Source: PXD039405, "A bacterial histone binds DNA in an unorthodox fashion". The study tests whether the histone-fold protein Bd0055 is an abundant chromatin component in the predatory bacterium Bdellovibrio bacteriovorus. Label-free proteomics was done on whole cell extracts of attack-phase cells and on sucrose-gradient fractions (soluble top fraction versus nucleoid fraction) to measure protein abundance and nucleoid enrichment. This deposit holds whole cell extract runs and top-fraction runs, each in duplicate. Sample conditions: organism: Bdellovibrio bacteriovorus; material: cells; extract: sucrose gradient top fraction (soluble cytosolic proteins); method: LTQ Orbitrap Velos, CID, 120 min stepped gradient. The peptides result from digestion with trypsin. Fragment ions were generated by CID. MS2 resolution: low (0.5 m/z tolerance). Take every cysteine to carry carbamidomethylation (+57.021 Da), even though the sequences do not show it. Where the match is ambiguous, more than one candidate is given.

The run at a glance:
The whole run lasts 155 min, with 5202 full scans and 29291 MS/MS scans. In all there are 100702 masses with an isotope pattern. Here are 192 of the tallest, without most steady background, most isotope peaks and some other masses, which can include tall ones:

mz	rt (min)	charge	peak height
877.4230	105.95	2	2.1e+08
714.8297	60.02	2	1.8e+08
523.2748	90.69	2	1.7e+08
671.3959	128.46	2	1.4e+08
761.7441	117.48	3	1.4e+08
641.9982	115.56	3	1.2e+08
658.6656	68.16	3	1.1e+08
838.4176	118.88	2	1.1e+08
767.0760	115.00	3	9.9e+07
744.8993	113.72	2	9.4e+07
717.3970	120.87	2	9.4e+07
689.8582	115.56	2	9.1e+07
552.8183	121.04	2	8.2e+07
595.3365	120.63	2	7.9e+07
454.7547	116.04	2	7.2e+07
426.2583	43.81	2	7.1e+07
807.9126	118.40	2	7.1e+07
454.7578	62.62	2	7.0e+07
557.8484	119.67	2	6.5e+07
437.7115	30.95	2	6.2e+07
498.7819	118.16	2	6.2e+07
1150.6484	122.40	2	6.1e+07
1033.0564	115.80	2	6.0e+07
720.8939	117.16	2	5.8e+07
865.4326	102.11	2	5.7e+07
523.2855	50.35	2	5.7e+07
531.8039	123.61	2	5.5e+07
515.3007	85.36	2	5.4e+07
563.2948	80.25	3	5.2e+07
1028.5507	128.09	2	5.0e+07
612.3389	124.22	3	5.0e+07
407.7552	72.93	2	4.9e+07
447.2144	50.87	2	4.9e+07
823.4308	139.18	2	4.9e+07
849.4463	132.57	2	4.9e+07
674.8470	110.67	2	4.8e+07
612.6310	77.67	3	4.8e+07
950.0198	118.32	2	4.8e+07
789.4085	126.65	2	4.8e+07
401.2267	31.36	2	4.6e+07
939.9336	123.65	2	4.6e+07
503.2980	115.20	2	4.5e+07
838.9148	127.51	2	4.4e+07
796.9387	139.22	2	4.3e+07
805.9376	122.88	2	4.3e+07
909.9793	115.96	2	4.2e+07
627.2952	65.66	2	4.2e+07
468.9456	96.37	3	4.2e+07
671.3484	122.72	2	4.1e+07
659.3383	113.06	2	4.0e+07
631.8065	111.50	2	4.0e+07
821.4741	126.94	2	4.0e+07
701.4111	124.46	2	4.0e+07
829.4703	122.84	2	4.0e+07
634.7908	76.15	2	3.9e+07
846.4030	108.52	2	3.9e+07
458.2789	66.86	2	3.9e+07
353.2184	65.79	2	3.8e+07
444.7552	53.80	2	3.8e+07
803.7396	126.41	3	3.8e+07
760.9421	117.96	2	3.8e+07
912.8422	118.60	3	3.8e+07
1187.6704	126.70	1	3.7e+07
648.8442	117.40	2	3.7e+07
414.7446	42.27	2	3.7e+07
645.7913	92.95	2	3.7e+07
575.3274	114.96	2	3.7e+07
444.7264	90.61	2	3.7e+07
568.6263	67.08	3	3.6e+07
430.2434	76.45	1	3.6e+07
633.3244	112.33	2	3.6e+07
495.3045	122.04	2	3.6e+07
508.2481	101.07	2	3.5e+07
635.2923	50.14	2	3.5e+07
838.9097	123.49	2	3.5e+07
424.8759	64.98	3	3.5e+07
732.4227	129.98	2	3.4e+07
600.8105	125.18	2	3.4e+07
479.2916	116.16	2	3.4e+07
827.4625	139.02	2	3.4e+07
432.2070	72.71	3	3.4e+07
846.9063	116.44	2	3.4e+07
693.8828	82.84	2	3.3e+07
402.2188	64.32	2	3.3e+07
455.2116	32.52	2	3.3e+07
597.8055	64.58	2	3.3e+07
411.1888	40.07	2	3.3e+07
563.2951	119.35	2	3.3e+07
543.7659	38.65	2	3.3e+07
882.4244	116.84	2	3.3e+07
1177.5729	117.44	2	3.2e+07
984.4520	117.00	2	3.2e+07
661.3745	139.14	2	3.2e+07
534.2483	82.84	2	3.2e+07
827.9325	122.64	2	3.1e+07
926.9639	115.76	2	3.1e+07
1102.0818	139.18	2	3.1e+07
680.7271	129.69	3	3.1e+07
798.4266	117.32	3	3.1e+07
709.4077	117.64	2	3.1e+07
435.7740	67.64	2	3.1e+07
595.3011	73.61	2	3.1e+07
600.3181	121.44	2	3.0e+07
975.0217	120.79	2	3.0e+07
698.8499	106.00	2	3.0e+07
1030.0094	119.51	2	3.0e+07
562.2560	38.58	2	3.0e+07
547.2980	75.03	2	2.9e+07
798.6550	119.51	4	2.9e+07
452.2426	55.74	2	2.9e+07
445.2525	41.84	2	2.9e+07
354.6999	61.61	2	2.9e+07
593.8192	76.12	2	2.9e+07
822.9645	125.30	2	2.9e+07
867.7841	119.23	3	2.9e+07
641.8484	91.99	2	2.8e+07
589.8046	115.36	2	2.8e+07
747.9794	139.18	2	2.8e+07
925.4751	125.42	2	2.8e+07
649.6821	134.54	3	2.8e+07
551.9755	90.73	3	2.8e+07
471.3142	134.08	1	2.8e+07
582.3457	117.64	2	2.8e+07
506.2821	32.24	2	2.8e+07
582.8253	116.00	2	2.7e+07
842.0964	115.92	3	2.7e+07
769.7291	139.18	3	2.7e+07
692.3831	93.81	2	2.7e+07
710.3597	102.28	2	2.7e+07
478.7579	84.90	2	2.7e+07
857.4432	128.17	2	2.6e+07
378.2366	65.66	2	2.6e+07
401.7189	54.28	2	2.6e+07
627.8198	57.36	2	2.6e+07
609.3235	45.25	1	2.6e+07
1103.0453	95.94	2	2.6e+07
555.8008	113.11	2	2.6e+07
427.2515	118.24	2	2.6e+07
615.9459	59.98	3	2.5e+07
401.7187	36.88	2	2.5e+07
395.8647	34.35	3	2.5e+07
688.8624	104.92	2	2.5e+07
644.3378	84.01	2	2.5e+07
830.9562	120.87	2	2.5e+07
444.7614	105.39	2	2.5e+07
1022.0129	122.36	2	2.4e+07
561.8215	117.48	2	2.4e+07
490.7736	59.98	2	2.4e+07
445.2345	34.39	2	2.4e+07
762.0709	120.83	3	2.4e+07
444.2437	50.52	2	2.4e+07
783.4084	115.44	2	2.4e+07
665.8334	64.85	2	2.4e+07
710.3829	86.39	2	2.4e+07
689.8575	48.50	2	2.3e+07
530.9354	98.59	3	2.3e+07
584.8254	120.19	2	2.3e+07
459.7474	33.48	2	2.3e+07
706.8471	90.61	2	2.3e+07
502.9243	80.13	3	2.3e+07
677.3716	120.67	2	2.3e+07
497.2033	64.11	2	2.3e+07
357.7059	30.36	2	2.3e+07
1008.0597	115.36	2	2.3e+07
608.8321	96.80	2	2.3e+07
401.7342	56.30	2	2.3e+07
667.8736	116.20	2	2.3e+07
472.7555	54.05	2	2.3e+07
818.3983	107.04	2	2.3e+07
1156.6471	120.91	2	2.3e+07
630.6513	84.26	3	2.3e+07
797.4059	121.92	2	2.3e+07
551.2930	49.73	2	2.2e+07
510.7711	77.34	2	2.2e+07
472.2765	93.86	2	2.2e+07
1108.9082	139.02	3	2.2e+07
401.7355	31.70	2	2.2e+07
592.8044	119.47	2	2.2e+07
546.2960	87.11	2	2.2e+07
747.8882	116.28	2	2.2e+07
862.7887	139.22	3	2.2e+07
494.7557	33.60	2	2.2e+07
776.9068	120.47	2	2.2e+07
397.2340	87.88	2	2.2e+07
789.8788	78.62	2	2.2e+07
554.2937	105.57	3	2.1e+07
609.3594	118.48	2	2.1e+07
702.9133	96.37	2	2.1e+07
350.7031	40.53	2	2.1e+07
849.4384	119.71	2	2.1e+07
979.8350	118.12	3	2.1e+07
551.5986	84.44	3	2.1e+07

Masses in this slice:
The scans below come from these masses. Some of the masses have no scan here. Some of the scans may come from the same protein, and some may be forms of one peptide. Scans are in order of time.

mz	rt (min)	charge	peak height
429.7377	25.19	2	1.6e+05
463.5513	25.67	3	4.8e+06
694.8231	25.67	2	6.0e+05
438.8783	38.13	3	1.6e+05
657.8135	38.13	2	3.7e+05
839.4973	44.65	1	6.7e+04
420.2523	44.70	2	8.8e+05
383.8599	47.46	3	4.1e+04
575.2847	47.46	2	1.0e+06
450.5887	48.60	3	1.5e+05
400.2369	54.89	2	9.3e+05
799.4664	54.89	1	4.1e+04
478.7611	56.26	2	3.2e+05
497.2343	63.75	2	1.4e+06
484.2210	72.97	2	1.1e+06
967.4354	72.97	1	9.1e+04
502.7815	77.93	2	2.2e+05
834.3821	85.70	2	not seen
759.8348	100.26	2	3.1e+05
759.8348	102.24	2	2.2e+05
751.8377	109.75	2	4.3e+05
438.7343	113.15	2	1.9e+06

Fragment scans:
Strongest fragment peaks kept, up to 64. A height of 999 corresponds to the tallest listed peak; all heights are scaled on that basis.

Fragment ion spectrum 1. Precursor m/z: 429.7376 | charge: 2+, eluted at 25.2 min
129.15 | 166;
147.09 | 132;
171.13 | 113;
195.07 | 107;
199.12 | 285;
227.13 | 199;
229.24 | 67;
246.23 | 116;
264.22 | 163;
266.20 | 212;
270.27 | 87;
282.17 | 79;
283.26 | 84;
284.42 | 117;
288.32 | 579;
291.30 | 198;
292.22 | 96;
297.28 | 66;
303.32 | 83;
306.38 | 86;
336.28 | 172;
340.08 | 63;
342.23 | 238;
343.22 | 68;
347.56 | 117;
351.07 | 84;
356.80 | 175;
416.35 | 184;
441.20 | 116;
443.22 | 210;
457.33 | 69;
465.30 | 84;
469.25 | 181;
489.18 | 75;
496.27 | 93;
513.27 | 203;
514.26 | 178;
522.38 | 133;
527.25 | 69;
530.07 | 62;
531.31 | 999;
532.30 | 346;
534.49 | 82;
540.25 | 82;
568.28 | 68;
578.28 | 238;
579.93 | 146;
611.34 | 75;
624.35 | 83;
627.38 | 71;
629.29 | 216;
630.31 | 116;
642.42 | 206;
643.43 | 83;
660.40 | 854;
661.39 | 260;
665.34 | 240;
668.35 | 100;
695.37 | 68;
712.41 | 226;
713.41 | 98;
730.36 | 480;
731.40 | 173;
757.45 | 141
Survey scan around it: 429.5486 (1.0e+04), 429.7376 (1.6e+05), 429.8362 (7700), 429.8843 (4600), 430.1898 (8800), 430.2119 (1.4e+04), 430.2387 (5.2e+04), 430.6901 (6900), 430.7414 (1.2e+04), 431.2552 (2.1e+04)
Top candidate: TPEDLRK
P(correct): 0.98
Assignments: 129.15 = y1-H2O+; 147.09 = y1+; 171.13 = a2+; 199.12 = b2+; 266.20 = y4++; 303.32 = y2+; 416.35 = y3+; 443.22 = b4+; 531.31 = y4+; 532.30 = y4+ isotope; 642.42 = y5-H2O+; 643.43 = y5-H2O+ isotope; 660.40 = y5+; 661.39 = y5+ isotope; 695.37 = b6-NH3+; 712.41 = b6+; 713.41 = b6+ isotope; 757.45 = y6+

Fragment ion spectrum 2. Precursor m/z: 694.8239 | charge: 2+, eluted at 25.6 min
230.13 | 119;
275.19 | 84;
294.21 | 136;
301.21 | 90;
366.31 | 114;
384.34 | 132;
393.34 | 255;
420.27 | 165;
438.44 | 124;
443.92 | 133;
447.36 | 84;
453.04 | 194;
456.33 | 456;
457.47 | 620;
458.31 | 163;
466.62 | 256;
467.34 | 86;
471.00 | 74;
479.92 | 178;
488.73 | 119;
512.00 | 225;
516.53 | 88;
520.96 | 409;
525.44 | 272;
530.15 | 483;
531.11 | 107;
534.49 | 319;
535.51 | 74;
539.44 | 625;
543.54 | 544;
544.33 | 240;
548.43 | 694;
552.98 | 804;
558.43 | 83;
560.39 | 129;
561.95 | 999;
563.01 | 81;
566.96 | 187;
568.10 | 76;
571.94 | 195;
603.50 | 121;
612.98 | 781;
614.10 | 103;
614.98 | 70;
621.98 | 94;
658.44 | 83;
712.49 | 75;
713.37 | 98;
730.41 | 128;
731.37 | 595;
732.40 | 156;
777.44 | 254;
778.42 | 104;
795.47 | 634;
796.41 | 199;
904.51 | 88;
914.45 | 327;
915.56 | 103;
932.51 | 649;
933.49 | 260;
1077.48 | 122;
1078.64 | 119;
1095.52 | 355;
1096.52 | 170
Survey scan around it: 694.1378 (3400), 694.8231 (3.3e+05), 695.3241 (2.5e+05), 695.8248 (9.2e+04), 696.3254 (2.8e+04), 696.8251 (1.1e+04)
Top candidate: SDALRDHHYM[+15.9949]K
P(correct): 0.95
Assignments: 294.21 = y2+; 366.31 = y5++; 457.47 = y3+; 458.31 = y3+ isotope; 525.44 = b5-H2O+; 548.43 = b9++; 558.43 = y8++; 621.98 = b10++; 658.44 = b6+; 731.37 = y5+; 732.40 = y5+ isotope; 777.44 = b7-H2O+; 795.47 = b7+; 796.41 = b7+ isotope; 904.51 = a8+; 914.45 = b8-H2O+; 915.56 = b8-H2O+ isotope; 932.51 = b8+; 933.49 = b8+ isotope; 1077.48 = b9-H2O+; 1095.52 = b9+; 1096.52 = b9+ isotope

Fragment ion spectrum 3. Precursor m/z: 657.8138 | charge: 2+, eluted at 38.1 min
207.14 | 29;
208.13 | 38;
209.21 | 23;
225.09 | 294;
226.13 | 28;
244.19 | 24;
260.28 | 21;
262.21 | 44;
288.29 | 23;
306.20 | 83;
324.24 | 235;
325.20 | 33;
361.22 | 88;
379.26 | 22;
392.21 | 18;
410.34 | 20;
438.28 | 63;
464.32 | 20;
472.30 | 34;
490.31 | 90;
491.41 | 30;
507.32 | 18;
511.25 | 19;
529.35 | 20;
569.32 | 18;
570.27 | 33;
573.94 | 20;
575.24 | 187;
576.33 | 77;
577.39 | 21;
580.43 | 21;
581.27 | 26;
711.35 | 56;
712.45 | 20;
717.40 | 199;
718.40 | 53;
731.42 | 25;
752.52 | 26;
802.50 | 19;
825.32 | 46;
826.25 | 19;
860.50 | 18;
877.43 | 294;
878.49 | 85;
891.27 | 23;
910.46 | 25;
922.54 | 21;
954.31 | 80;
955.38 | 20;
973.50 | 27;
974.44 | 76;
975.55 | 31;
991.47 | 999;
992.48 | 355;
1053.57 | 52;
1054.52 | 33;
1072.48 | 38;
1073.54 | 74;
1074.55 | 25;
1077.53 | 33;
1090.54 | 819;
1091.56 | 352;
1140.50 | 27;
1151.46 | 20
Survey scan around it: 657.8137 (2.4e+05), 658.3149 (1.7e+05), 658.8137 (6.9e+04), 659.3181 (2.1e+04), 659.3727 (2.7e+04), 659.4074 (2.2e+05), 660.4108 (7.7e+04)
Top candidate: SHVNCLNEVSR
P(correct): 0.99
Assignments: 207.14 = b2-H2O+; 208.13 = b2-NH3+; 225.09 = b2+; 244.19 = y2-H2O+; 262.21 = y2+; 306.20 = b3-H2O+; 324.24 = b3+; 361.22 = y3+; 438.28 = b4+; 472.30 = y4-H2O+; 490.31 = y4+; 491.41 = y4+ isotope; 570.27 = a5+; 581.27 = b5-NH3+; 711.35 = b6+; 712.45 = b6+ isotope; 717.40 = y6+; 718.40 = y6+ isotope; 825.32 = b7+; 826.25 = b7+ isotope; 877.43 = y7+; 878.49 = y7+ isotope; 954.31 = b8+; 955.38 = b8+ isotope; 973.50 = y8-H2O+; 974.44 = y8-NH3+; 975.55 = y8-NH3+ isotope; 991.47 = y8+; 992.48 = y8+ isotope; 1053.57 = b9+; 1054.52 = b9+ isotope; 1072.48 = y9-H2O+; 1073.54 = y9-NH3+; 1074.55 = y9-NH3+ isotope; 1090.54 = y9+; 1091.56 = y9+ isotope; 1140.50 = b10+

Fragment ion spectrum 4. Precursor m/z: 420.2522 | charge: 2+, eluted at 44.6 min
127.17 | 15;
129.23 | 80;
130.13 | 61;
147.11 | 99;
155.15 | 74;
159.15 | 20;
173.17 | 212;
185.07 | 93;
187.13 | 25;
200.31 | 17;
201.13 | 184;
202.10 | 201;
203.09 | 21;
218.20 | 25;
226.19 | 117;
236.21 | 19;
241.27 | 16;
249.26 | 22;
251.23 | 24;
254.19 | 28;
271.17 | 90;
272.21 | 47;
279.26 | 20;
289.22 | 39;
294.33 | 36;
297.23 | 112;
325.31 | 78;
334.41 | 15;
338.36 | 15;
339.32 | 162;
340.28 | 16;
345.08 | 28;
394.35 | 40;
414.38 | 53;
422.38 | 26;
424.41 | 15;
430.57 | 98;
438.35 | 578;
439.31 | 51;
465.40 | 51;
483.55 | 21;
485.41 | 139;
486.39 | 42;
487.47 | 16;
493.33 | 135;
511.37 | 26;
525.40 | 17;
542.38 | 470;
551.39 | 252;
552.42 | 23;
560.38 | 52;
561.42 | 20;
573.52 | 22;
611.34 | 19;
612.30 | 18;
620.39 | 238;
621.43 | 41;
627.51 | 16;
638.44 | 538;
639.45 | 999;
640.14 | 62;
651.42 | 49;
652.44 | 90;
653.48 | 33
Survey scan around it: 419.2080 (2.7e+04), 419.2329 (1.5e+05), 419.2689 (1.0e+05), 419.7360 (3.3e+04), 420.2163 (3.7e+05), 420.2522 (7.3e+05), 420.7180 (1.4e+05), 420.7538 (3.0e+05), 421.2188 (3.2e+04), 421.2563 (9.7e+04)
Top candidate: SIPGAVPAK
P(correct): 0.99
Assignments: 129.23 = y1-H2O+; 147.11 = y1+; 173.17 = a2+; 201.13 = b2+; 218.20 = y2+; 297.23 = y3-H2O+; 414.38 = y4+; 485.41 = y5+; 486.39 = y5+ isotope; 542.38 = y6+; 639.45 = y7+

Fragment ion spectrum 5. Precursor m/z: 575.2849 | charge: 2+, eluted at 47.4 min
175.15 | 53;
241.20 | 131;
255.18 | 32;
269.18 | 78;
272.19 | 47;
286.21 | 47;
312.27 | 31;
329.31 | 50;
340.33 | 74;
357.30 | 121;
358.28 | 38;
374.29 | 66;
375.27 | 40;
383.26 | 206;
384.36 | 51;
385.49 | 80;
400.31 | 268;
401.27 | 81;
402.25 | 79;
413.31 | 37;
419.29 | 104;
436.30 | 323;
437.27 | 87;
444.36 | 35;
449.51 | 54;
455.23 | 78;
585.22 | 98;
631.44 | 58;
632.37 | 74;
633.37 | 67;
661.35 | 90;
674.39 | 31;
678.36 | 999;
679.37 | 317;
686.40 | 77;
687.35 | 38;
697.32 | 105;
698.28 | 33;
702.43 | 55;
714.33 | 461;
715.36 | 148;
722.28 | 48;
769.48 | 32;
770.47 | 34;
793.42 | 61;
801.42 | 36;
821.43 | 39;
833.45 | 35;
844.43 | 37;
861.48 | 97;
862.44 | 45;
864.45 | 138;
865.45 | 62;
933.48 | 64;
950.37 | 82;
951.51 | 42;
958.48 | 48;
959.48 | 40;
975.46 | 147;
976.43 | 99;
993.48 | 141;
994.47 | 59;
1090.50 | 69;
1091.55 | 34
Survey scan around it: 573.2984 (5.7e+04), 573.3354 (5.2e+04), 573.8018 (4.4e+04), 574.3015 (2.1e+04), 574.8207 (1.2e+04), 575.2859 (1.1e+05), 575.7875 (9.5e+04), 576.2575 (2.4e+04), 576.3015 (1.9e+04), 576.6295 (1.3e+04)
Top candidate: READIEFNR
P(correct): 0.99
Assignments: 175.15 = y1+; 269.18 = b2-NH3+; 272.19 = y2-NH3+; 286.21 = b2+; 329.31 = a3+; 357.30 = b3+; 358.28 = b3+ isotope; 419.29 = y3-NH3+; 436.30 = y3+; 437.27 = y3+ isotope; 455.23 = b4-NH3+; 585.22 = b5+; 661.35 = y5-NH3+; 678.36 = y5+; 679.37 = y5+ isotope; 686.40 = a6+; 697.32 = b6-NH3+; 698.28 = b6-NH3+ isotope; 714.33 = b6+; 715.36 = b6+ isotope; 793.42 = y6+; 833.45 = a7+; 844.43 = b7-NH3+; 861.48 = b7+; 862.44 = b7+ isotope; 864.45 = y7+; 865.45 = y7+ isotope; 958.48 = b8-NH3+; 975.46 = b8+; 993.48 = y8+; 994.47 = y8+ isotope

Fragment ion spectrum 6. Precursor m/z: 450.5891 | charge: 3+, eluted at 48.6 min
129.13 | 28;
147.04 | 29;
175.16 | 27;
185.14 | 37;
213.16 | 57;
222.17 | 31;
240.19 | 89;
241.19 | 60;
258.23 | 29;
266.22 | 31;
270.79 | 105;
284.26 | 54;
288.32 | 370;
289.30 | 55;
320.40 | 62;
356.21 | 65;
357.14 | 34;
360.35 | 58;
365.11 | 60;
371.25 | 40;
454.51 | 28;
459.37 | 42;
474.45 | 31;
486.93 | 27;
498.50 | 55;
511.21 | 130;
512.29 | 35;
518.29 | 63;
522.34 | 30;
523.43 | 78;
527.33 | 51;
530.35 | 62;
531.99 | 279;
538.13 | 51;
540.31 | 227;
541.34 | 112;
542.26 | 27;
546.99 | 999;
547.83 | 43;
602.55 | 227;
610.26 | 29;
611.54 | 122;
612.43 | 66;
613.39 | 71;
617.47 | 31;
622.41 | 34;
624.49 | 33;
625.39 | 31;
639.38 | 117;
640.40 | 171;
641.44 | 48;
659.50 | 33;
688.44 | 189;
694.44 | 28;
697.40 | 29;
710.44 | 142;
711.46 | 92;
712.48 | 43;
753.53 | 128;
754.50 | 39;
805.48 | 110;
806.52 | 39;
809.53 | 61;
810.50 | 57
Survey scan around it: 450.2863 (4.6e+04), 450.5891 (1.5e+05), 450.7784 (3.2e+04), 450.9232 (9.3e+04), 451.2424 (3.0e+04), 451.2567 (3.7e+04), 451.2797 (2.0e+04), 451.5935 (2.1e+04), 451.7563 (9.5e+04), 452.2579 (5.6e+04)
Top candidate: KEPSVVAVHDLR
P(correct): 0.99
Assignments: 175.16 = y1+; 240.19 = b2-H2O+; 258.23 = b2+; 270.79 = y4++ or y7+++; 288.32 = y2+; 474.45 = b9++; 522.34 = y4-H2O+; 531.99 = b10++; 540.31 = y4+; 546.99 = y10++; 602.55 = y11-H2O++; 611.54 = y11++; 639.38 = y5+; 640.40 = b6+; 641.44 = b6+ isotope; 710.44 = y6+; 809.53 = y7+

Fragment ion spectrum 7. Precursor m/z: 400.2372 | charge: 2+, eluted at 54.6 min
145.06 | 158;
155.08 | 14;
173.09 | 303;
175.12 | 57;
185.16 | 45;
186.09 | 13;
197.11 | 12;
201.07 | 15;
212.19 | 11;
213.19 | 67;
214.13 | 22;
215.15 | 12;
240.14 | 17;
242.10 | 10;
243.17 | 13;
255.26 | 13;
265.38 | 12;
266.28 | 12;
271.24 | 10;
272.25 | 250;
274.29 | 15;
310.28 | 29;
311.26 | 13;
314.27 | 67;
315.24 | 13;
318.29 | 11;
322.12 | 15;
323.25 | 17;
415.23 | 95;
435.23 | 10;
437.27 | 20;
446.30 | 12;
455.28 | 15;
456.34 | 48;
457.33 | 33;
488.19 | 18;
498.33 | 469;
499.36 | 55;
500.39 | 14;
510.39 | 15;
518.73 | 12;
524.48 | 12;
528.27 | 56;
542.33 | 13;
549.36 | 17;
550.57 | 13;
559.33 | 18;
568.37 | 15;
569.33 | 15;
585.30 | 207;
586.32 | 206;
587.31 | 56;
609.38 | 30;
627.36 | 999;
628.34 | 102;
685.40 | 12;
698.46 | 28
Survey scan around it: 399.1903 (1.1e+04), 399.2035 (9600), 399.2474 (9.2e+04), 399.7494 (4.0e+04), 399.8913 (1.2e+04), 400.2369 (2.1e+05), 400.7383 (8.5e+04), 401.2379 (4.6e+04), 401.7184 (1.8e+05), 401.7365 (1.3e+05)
Top candidate: TAEILPR
P(correct): 0.99
Assignments: 145.06 = a2+; 173.09 = b2+; 175.12 = y1+; 272.25 = y2+; 314.27 = y5++; 415.23 = b4+; 498.33 = y4+; 499.36 = y4+ isotope; 528.27 = b5+; 609.38 = y5-H2O+; 627.36 = y5+; 628.34 = y5+ isotope; 698.46 = y6+

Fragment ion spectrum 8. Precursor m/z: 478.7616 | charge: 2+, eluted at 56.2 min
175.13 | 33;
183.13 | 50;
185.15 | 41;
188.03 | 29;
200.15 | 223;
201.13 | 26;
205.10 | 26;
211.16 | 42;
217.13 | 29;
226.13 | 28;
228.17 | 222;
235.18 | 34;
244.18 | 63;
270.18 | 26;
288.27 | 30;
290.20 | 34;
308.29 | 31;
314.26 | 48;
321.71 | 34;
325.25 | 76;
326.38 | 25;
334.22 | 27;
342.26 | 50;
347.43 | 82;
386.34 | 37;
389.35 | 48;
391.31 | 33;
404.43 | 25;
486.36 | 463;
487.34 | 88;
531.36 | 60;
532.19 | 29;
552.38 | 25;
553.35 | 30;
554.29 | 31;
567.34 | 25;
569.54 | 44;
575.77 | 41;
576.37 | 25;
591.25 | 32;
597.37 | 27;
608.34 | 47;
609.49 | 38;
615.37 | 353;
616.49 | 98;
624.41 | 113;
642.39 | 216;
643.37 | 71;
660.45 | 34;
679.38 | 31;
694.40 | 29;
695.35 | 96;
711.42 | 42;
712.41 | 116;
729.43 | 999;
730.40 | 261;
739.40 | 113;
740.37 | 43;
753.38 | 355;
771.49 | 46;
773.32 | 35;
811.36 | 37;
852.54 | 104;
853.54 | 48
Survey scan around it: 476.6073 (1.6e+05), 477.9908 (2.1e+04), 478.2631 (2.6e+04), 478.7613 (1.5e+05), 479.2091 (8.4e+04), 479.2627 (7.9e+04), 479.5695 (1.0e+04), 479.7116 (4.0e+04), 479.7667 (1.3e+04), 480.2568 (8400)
Top candidate: NLNEPTLR
P(correct): 0.99
Assignments: 175.13 = y1+; 200.15 = a2+; 211.16 = b2-NH3+; 228.17 = b2+; 288.27 = y2+; 314.26 = a3+; 325.25 = b3-NH3+; 342.26 = b3+; 389.35 = y3+; 486.36 = y4+; 487.34 = y4+ isotope; 597.37 = y5-H2O+; 615.37 = y5+; 616.49 = y5+ isotope; 711.42 = y6-H2O+; 712.41 = y6-NH3+; 729.43 = y6+; 730.40 = y6+ isotope

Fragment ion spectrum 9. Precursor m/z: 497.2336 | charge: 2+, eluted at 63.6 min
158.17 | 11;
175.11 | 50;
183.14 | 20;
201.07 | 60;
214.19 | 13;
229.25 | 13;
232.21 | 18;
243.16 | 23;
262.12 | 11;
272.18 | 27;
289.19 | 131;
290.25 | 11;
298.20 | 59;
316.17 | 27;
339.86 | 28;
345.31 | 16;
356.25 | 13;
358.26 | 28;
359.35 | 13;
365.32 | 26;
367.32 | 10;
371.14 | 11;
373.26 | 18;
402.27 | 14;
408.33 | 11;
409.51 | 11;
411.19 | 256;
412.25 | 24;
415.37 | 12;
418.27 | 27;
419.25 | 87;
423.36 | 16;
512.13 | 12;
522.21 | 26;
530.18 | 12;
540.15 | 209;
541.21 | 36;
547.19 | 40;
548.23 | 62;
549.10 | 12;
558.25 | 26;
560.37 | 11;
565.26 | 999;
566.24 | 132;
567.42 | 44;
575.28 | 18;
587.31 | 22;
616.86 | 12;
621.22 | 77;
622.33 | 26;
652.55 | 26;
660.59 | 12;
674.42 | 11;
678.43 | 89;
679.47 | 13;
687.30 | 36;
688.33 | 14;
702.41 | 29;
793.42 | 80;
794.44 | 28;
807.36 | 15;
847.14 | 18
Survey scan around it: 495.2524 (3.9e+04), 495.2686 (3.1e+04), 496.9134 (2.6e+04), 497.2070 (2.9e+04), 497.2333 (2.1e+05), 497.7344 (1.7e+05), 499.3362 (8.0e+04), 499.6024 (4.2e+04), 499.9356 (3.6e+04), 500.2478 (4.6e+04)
Compared with scan 5, this peptide measures about 156.10 Da lighter. Recurring here: that scan's y1+, y5+ and y6+. Shifted by that mass: that scan's b3+ to 201.07 (b2+ here), b6+ to 558.25 (b5+ here).
Top candidate: EADIEFNR
P(correct): 0.99
Assignments: 175.11 = y1+; 183.14 = b2-H2O+; 201.07 = b2+; 272.18 = y2-NH3+; 289.19 = y2+; 298.20 = b3-H2O+; 316.17 = b3+; 339.86 = y5++; 411.19 = b4-H2O+; 412.25 = b4-H2O+ isotope; 418.27 = y3-H2O+; 419.25 = y3-NH3+; 540.15 = b5-H2O+; 541.21 = b5-H2O+ isotope; 548.23 = y4-NH3+; 549.10 = y4-NH3+ isotope; 558.25 = b5+; 565.26 = y4+; 566.24 = y4+ isotope; 678.43 = y5+; 679.47 = y5+ isotope; 687.30 = b6-H2O+; 688.33 = b6-H2O+ isotope; 793.42 = y6+; 794.44 = y6+ isotope

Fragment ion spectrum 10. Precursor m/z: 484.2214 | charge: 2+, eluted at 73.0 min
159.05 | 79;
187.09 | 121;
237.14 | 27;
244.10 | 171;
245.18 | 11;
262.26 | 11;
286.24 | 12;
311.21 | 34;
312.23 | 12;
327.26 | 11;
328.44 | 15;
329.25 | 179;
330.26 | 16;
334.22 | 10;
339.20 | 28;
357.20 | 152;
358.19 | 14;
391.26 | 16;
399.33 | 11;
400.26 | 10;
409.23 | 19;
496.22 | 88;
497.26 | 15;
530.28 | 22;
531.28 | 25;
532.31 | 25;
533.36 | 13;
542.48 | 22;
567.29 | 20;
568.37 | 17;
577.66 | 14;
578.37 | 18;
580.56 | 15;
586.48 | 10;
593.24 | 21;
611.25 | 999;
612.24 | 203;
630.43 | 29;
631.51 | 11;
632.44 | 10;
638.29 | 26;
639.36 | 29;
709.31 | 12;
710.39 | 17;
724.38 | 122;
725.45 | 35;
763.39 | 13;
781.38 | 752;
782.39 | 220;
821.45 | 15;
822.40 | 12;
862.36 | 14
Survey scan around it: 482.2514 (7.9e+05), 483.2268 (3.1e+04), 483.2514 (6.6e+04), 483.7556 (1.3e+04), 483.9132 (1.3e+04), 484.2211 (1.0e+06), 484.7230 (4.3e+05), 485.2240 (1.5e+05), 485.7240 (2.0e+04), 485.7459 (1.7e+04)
Top candidate: DAGIDSFDK
P(correct): 0.99
Assignments: 159.05 = a2+; 187.09 = b2+; 244.10 = b3+; 329.25 = a4+; 339.20 = b4-H2O+; 357.20 = b4+; 358.19 = b4+ isotope; 496.22 = y4+; 497.26 = y4+ isotope; 531.28 = a6+; 593.24 = y5-H2O+; 611.25 = y5+; 612.24 = y5+ isotope; 724.38 = y6+; 725.45 = y6+ isotope; 781.38 = y7+; 782.39 = y7+ isotope

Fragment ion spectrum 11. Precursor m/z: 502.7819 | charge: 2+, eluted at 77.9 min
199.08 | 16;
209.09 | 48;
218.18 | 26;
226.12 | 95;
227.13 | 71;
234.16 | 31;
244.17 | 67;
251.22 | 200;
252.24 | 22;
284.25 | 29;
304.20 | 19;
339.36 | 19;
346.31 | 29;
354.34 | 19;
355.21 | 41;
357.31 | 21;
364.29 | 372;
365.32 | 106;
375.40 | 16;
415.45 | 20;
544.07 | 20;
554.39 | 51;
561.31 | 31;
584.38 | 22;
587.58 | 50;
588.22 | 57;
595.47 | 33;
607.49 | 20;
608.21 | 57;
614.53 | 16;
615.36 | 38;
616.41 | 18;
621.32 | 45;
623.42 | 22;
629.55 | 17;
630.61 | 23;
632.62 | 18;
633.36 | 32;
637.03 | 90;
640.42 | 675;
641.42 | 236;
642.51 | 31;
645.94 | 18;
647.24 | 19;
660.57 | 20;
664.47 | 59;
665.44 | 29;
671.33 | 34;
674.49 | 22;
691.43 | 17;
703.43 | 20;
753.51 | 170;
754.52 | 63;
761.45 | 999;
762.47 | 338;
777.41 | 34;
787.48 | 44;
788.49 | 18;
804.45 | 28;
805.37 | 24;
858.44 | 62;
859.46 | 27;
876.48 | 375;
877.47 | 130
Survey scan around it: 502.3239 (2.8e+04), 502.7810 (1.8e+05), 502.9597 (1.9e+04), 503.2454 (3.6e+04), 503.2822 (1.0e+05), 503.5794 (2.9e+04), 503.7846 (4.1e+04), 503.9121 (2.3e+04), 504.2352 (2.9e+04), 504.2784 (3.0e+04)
Top candidate: KDPWLFAK
P(correct): 0.99
Assignments: 218.18 = y2+; 226.12 = b2-H2O+; 244.17 = b2+; 623.42 = b5-NH3+; 640.42 = b5+; 641.42 = b5+ isotope; 664.47 = y5+; 665.44 = y5+ isotope; 761.45 = y6+; 762.47 = y6+ isotope; 787.48 = b6+; 788.49 = b6+ isotope; 876.48 = y7+; 877.47 = y7+ isotope

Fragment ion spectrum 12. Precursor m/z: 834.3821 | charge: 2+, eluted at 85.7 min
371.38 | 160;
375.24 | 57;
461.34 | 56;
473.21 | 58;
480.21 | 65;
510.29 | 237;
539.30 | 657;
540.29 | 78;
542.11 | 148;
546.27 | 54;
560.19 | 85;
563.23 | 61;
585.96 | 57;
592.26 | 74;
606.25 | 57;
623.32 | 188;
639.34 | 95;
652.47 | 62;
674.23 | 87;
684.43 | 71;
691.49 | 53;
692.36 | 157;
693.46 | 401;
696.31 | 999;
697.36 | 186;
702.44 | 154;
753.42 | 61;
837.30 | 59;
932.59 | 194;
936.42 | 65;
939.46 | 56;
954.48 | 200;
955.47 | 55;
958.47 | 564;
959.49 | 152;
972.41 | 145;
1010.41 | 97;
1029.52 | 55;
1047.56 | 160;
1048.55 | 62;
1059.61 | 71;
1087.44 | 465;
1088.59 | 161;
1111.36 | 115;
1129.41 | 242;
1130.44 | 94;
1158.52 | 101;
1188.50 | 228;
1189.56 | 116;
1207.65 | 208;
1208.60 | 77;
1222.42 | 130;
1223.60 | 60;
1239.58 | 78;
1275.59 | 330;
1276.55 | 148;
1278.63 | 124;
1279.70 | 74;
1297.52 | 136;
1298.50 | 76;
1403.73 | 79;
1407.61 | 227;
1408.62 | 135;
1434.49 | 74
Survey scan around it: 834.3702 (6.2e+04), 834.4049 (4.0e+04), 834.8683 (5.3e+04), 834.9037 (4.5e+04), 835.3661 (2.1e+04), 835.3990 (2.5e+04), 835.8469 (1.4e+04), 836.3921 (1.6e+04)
Top candidate: YTQSTEYVGEFESK
P(correct): 0.90
Assignments: 375.24 = b3-H2O+; 480.21 = b4+; 510.29 = y4+; 563.23 = b5-H2O+; 639.34 = y5+; 692.36 = b6-H2O+; 696.31 = y6+; 697.36 = y6+ isotope; 702.44 = y12++; 954.48 = b8-H2O+; 958.47 = y8+; 959.49 = y8+ isotope; 972.41 = b8+; 1029.52 = b9+; 1087.44 = y9+; 1088.59 = y9+ isotope; 1158.52 = b10+; 1188.50 = y10+; 1189.56 = y10+ isotope; 1275.59 = y11+; 1276.55 = y11+ isotope; 1403.73 = y12+; 1434.49 = b12+

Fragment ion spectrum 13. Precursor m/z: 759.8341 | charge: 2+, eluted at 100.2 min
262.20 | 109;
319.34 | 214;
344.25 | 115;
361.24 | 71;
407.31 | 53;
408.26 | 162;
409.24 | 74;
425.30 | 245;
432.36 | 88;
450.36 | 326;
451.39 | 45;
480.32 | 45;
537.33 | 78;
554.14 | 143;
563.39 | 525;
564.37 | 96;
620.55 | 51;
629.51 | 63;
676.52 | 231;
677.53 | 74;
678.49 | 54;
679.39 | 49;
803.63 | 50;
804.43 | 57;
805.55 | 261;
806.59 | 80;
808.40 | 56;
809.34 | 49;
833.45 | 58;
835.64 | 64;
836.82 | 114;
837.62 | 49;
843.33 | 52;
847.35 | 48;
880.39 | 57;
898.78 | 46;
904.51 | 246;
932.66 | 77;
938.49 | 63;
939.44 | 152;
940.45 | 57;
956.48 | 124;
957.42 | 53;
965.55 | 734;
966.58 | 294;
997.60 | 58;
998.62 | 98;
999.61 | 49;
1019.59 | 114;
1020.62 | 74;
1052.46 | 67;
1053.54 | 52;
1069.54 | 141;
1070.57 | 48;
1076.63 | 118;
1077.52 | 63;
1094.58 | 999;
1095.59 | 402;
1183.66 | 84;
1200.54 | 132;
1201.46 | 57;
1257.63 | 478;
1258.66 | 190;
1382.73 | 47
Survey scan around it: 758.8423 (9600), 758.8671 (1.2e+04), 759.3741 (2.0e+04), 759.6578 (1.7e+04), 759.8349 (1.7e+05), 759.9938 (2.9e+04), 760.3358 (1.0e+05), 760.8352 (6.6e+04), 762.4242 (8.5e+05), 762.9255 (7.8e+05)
Top candidate: M[+15.9949]NYECEILMTAK
P(correct): 0.99
Assignments: 262.20 = b2+; 319.34 = y3+; 407.31 = b3-H2O+; 408.26 = b3-NH3+; 425.30 = b3+; 432.36 = y4-H2O+; 450.36 = y4+; 451.39 = y4+ isotope; 537.33 = b4-NH3+; 563.39 = y5+; 564.37 = y5+ isotope; 629.51 = y10++; 676.52 = y6+; 677.53 = y6+ isotope; 805.55 = y7+; 806.59 = y7+ isotope; 843.33 = b6+; 938.49 = b7-H2O+; 939.44 = b7-NH3+; 940.45 = b7-NH3+ isotope; 956.48 = b7+; 957.42 = b7+ isotope; 965.55 = y8+; 966.58 = y8+ isotope; 1052.46 = b8-NH3+; 1053.54 = b8-NH3+ isotope; 1069.54 = b8+; 1070.57 = b8+ isotope; 1076.63 = y9-H2O+; 1094.58 = y9+; 1095.59 = y9+ isotope; 1200.54 = b9+; 1201.46 = b9+ isotope; 1257.63 = y10+; 1258.66 = y10+ isotope

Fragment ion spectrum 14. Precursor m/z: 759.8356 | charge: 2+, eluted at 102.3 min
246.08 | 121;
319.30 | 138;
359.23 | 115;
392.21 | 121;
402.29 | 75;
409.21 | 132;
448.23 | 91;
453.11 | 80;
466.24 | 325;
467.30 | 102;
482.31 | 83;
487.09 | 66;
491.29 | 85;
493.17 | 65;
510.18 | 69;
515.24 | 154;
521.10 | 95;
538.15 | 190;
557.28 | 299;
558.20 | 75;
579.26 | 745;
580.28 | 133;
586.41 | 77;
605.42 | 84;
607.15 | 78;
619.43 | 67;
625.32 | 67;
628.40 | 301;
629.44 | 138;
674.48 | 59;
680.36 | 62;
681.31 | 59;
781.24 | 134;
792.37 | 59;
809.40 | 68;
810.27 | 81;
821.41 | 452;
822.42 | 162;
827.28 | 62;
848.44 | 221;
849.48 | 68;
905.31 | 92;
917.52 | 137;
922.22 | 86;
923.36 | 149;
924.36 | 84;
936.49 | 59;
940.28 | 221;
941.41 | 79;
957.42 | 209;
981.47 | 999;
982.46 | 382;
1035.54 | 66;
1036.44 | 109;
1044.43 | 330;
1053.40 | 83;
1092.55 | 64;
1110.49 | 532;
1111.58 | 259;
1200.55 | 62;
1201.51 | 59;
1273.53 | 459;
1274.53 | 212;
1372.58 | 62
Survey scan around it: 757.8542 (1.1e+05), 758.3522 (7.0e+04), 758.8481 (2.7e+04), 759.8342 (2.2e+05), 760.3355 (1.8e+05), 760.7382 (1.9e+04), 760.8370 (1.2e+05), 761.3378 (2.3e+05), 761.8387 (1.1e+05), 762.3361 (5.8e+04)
Top candidate: MNYECEILM[+15.9949]TAK
P(correct): 0.99
Assignments: 246.08 = b2+; 319.30 = y3+; 392.21 = b3-NH3+; 402.29 = y7-H2O++; 409.21 = b3+; 448.23 = y4-H2O+; 466.24 = y4+; 467.30 = y4+ isotope; 482.31 = y8-H2O++; 491.29 = y8++; 510.18 = a4+; 521.10 = b4-NH3+; 538.15 = b4+; 579.26 = y5+; 580.28 = y5+ isotope; 628.40 = y10-H2O++; 674.48 = y6-H2O+; 810.27 = b6-NH3+; 821.41 = y7+; 822.42 = y7+ isotope; 827.28 = b6+; 922.22 = b7-H2O+; 923.36 = b7-NH3+; 924.36 = b7-NH3+ isotope; 940.28 = b7+; 941.41 = b7+ isotope; 981.47 = y8+; 982.46 = y8+ isotope; 1035.54 = b8-H2O+; 1036.44 = b8-NH3+; 1053.40 = b8+; 1092.55 = y9-H2O+; 1110.49 = y9+; 1111.58 = y9+ isotope; 1200.55 = b9+; 1201.51 = b9+ isotope; 1273.53 = y10+; 1274.53 = y10+ isotope; 1372.58 = b11+

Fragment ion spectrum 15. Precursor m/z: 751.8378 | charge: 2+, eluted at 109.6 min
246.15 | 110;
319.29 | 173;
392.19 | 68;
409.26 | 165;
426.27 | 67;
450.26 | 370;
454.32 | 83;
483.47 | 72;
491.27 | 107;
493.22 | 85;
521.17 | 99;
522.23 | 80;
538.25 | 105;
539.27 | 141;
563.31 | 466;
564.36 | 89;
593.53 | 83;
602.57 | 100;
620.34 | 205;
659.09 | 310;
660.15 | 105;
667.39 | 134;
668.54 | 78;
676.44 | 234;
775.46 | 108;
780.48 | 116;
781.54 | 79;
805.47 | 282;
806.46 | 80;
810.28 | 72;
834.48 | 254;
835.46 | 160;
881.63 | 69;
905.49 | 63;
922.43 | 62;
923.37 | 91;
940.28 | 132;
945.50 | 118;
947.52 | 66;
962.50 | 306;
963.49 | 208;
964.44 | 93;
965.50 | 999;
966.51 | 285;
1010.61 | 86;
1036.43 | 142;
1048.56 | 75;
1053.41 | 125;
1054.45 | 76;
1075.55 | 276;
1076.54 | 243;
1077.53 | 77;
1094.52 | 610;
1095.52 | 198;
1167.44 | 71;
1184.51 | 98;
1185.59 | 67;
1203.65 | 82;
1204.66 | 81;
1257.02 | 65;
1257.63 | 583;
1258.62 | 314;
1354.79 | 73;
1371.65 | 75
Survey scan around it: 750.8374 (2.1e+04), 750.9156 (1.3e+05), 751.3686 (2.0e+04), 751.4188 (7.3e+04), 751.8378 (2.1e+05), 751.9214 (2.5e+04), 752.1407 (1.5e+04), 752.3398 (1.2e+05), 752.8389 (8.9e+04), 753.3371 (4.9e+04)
Against scan 13, this peptide measures about 15.99 Da lighter. Shared peaks include that scan's y3+, y4+, y5+, y6+, y7+, y8+, y9+ and y10+. Shifted by that mass: scan 13's b2+ to 246.15, b3+ to 409.26, b7+ to 940.28, b8+ to 1053.41, b9+ to 1184.51.
Top candidate: MNYECEILMTAK
P(correct): 0.99
Assignments: 246.15 = b2+; 319.29 = y3+; 392.19 = b3-NH3+; 409.26 = b3+; 450.26 = y4+; 483.47 = y8++; 521.17 = b4-NH3+; 538.25 = b4+; 563.31 = y5+; 564.36 = y5+ isotope; 620.34 = y10-H2O++; 676.44 = y6+; 805.47 = y7+; 806.46 = y7+ isotope; 810.28 = b6-NH3+; 922.43 = b7-H2O+; 923.37 = b7-NH3+; 940.28 = b7+; 947.52 = y8-H2O+; 965.50 = y8+; 966.51 = y8+ isotope; 1036.43 = b8-NH3+; 1053.41 = b8+; 1054.45 = b8+ isotope; 1094.52 = y9+; 1095.52 = y9+ isotope; 1167.44 = b9-NH3+; 1184.51 = b9+; 1185.59 = b9+ isotope; 1257.63 = y10+; 1258.62 = y10+ isotope; 1371.65 = y11+

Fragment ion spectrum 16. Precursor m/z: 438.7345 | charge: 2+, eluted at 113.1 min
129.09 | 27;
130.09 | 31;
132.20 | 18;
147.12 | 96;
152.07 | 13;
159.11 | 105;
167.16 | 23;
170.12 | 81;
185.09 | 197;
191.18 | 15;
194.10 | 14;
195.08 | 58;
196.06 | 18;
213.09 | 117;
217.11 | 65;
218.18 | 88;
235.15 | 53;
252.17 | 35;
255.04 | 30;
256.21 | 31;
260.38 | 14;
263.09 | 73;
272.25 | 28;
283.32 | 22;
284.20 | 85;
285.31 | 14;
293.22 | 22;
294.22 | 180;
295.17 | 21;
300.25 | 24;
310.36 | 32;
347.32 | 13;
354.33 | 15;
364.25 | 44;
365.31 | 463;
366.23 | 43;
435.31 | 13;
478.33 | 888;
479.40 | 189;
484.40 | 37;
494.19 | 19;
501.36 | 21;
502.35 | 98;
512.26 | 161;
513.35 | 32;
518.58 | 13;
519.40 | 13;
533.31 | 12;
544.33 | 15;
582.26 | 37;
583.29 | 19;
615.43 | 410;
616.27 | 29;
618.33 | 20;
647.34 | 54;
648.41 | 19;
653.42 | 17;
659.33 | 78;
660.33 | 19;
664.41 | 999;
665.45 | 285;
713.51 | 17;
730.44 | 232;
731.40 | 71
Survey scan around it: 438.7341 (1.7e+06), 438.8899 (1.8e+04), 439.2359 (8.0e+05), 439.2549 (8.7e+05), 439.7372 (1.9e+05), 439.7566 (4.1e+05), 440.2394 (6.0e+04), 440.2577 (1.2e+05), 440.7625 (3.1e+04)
Top candidate: DPWLAFK
P(correct): 0.45
Other possibilities: DPWLFAK - 0.40; something else - 0.15
The evidence is split between these peptides.
Assignments (best match): 129.09 = y1-H2O+; 130.09 = y1-NH3+; 147.12 = y1+; 159.11 = immonium W; 185.09 = a2+; 195.08 = b2-H2O+; 213.09 = b2+; 294.22 = y2+; 365.31 = y3+; 366.23 = y3+ isotope; 478.33 = y4+; 479.40 = y4+ isotope; 512.26 = b4+; 513.35 = b4+ isotope; 647.34 = y5-NH3+; 648.41 = y5-NH3+ isotope; 664.41 = y5+; 665.45 = y5+ isotope; 730.44 = b6+; 731.40 = b6+ isotope

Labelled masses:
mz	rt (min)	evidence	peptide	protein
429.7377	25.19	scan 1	TPEDLRK	nfeD
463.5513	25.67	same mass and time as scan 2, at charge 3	SDALRDHHYM[+15.9949]K	N-acetyltransferase domain-containing protein (Q6MKD4)
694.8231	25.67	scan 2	SDALRDHHYM[+15.9949]K	N-acetyltransferase domain-containing protein (Q6MKD4)
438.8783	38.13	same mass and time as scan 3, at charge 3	SHVNCLNEVSR	N-acetyltransferase domain-containing protein (Q6MKD4)
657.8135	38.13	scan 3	SHVNCLNEVSR	N-acetyltransferase domain-containing protein (Q6MKD4)
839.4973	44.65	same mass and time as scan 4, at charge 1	SIPGAVPAK	Uncharacterized protein (Q6MJN4)
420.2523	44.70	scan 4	SIPGAVPAK	Uncharacterized protein (Q6MJN4)
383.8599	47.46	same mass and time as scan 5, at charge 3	READIEFNR	Uncharacterized protein (Q6MJN4)
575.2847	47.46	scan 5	READIEFNR	Uncharacterized protein (Q6MJN4)
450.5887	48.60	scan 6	KEPSVVAVHDLR	nfeD
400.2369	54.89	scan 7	TAEILPR	Uncharacterized protein (Q6MJN4)
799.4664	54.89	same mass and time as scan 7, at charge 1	TAEILPR	Uncharacterized protein (Q6MJN4)
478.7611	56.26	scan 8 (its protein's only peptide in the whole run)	NLNEPTLR	Uncharacterized protein (Q6MNY0) (rests on one peptide)
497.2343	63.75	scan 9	EADIEFNR	Uncharacterized protein (Q6MJN4)
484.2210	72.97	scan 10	DAGIDSFDK	Uncharacterized protein (Q6MJN4)
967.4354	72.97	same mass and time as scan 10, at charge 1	DAGIDSFDK	Uncharacterized protein (Q6MJN4)
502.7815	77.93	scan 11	KDPWLFAK	Uncharacterized protein (Q6MJN4)
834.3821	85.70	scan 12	YTQSTEYVGEFESK	Uncharacterized protein (Q6MMP2)
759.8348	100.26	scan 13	M[+15.9949]NYECEILMTAK	N-acetyltransferase domain-containing protein (Q6MKD4)
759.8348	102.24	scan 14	MNYECEILM[+15.9949]TAK	N-acetyltransferase domain-containing protein (Q6MKD4)
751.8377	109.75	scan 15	MNYECEILMTAK	N-acetyltransferase domain-containing protein (Q6MKD4)
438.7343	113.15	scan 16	DPWLAFK (only a guess)	Peptidase C39-like domain-containing protein (Q6MP16), if the peptide is right

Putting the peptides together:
- Scans 1 and 6: 2 peptides of Membrane protein necessary for nodulation/competitiveness (nfeD, Q6MKS8). These scans cover residues 128-134 and 204-215 of its 424 residues.
- Scans 2, 3, 13, 14 and 15: 3 peptides of N-acetyltransferase domain-containing protein (Bd2465, Q6MKD4). These scans cover residues 77-87, 174-185 and 209-219 of its 225 residues.
- Scans 4, 5, 7, 9, 10 and 11: 6 peptides of Uncharacterized protein (Bd2738, Q6MJN4). These scans cover residues 123-129, 151-159, 177-184, 285-293 and 356-364 of its 479 residues.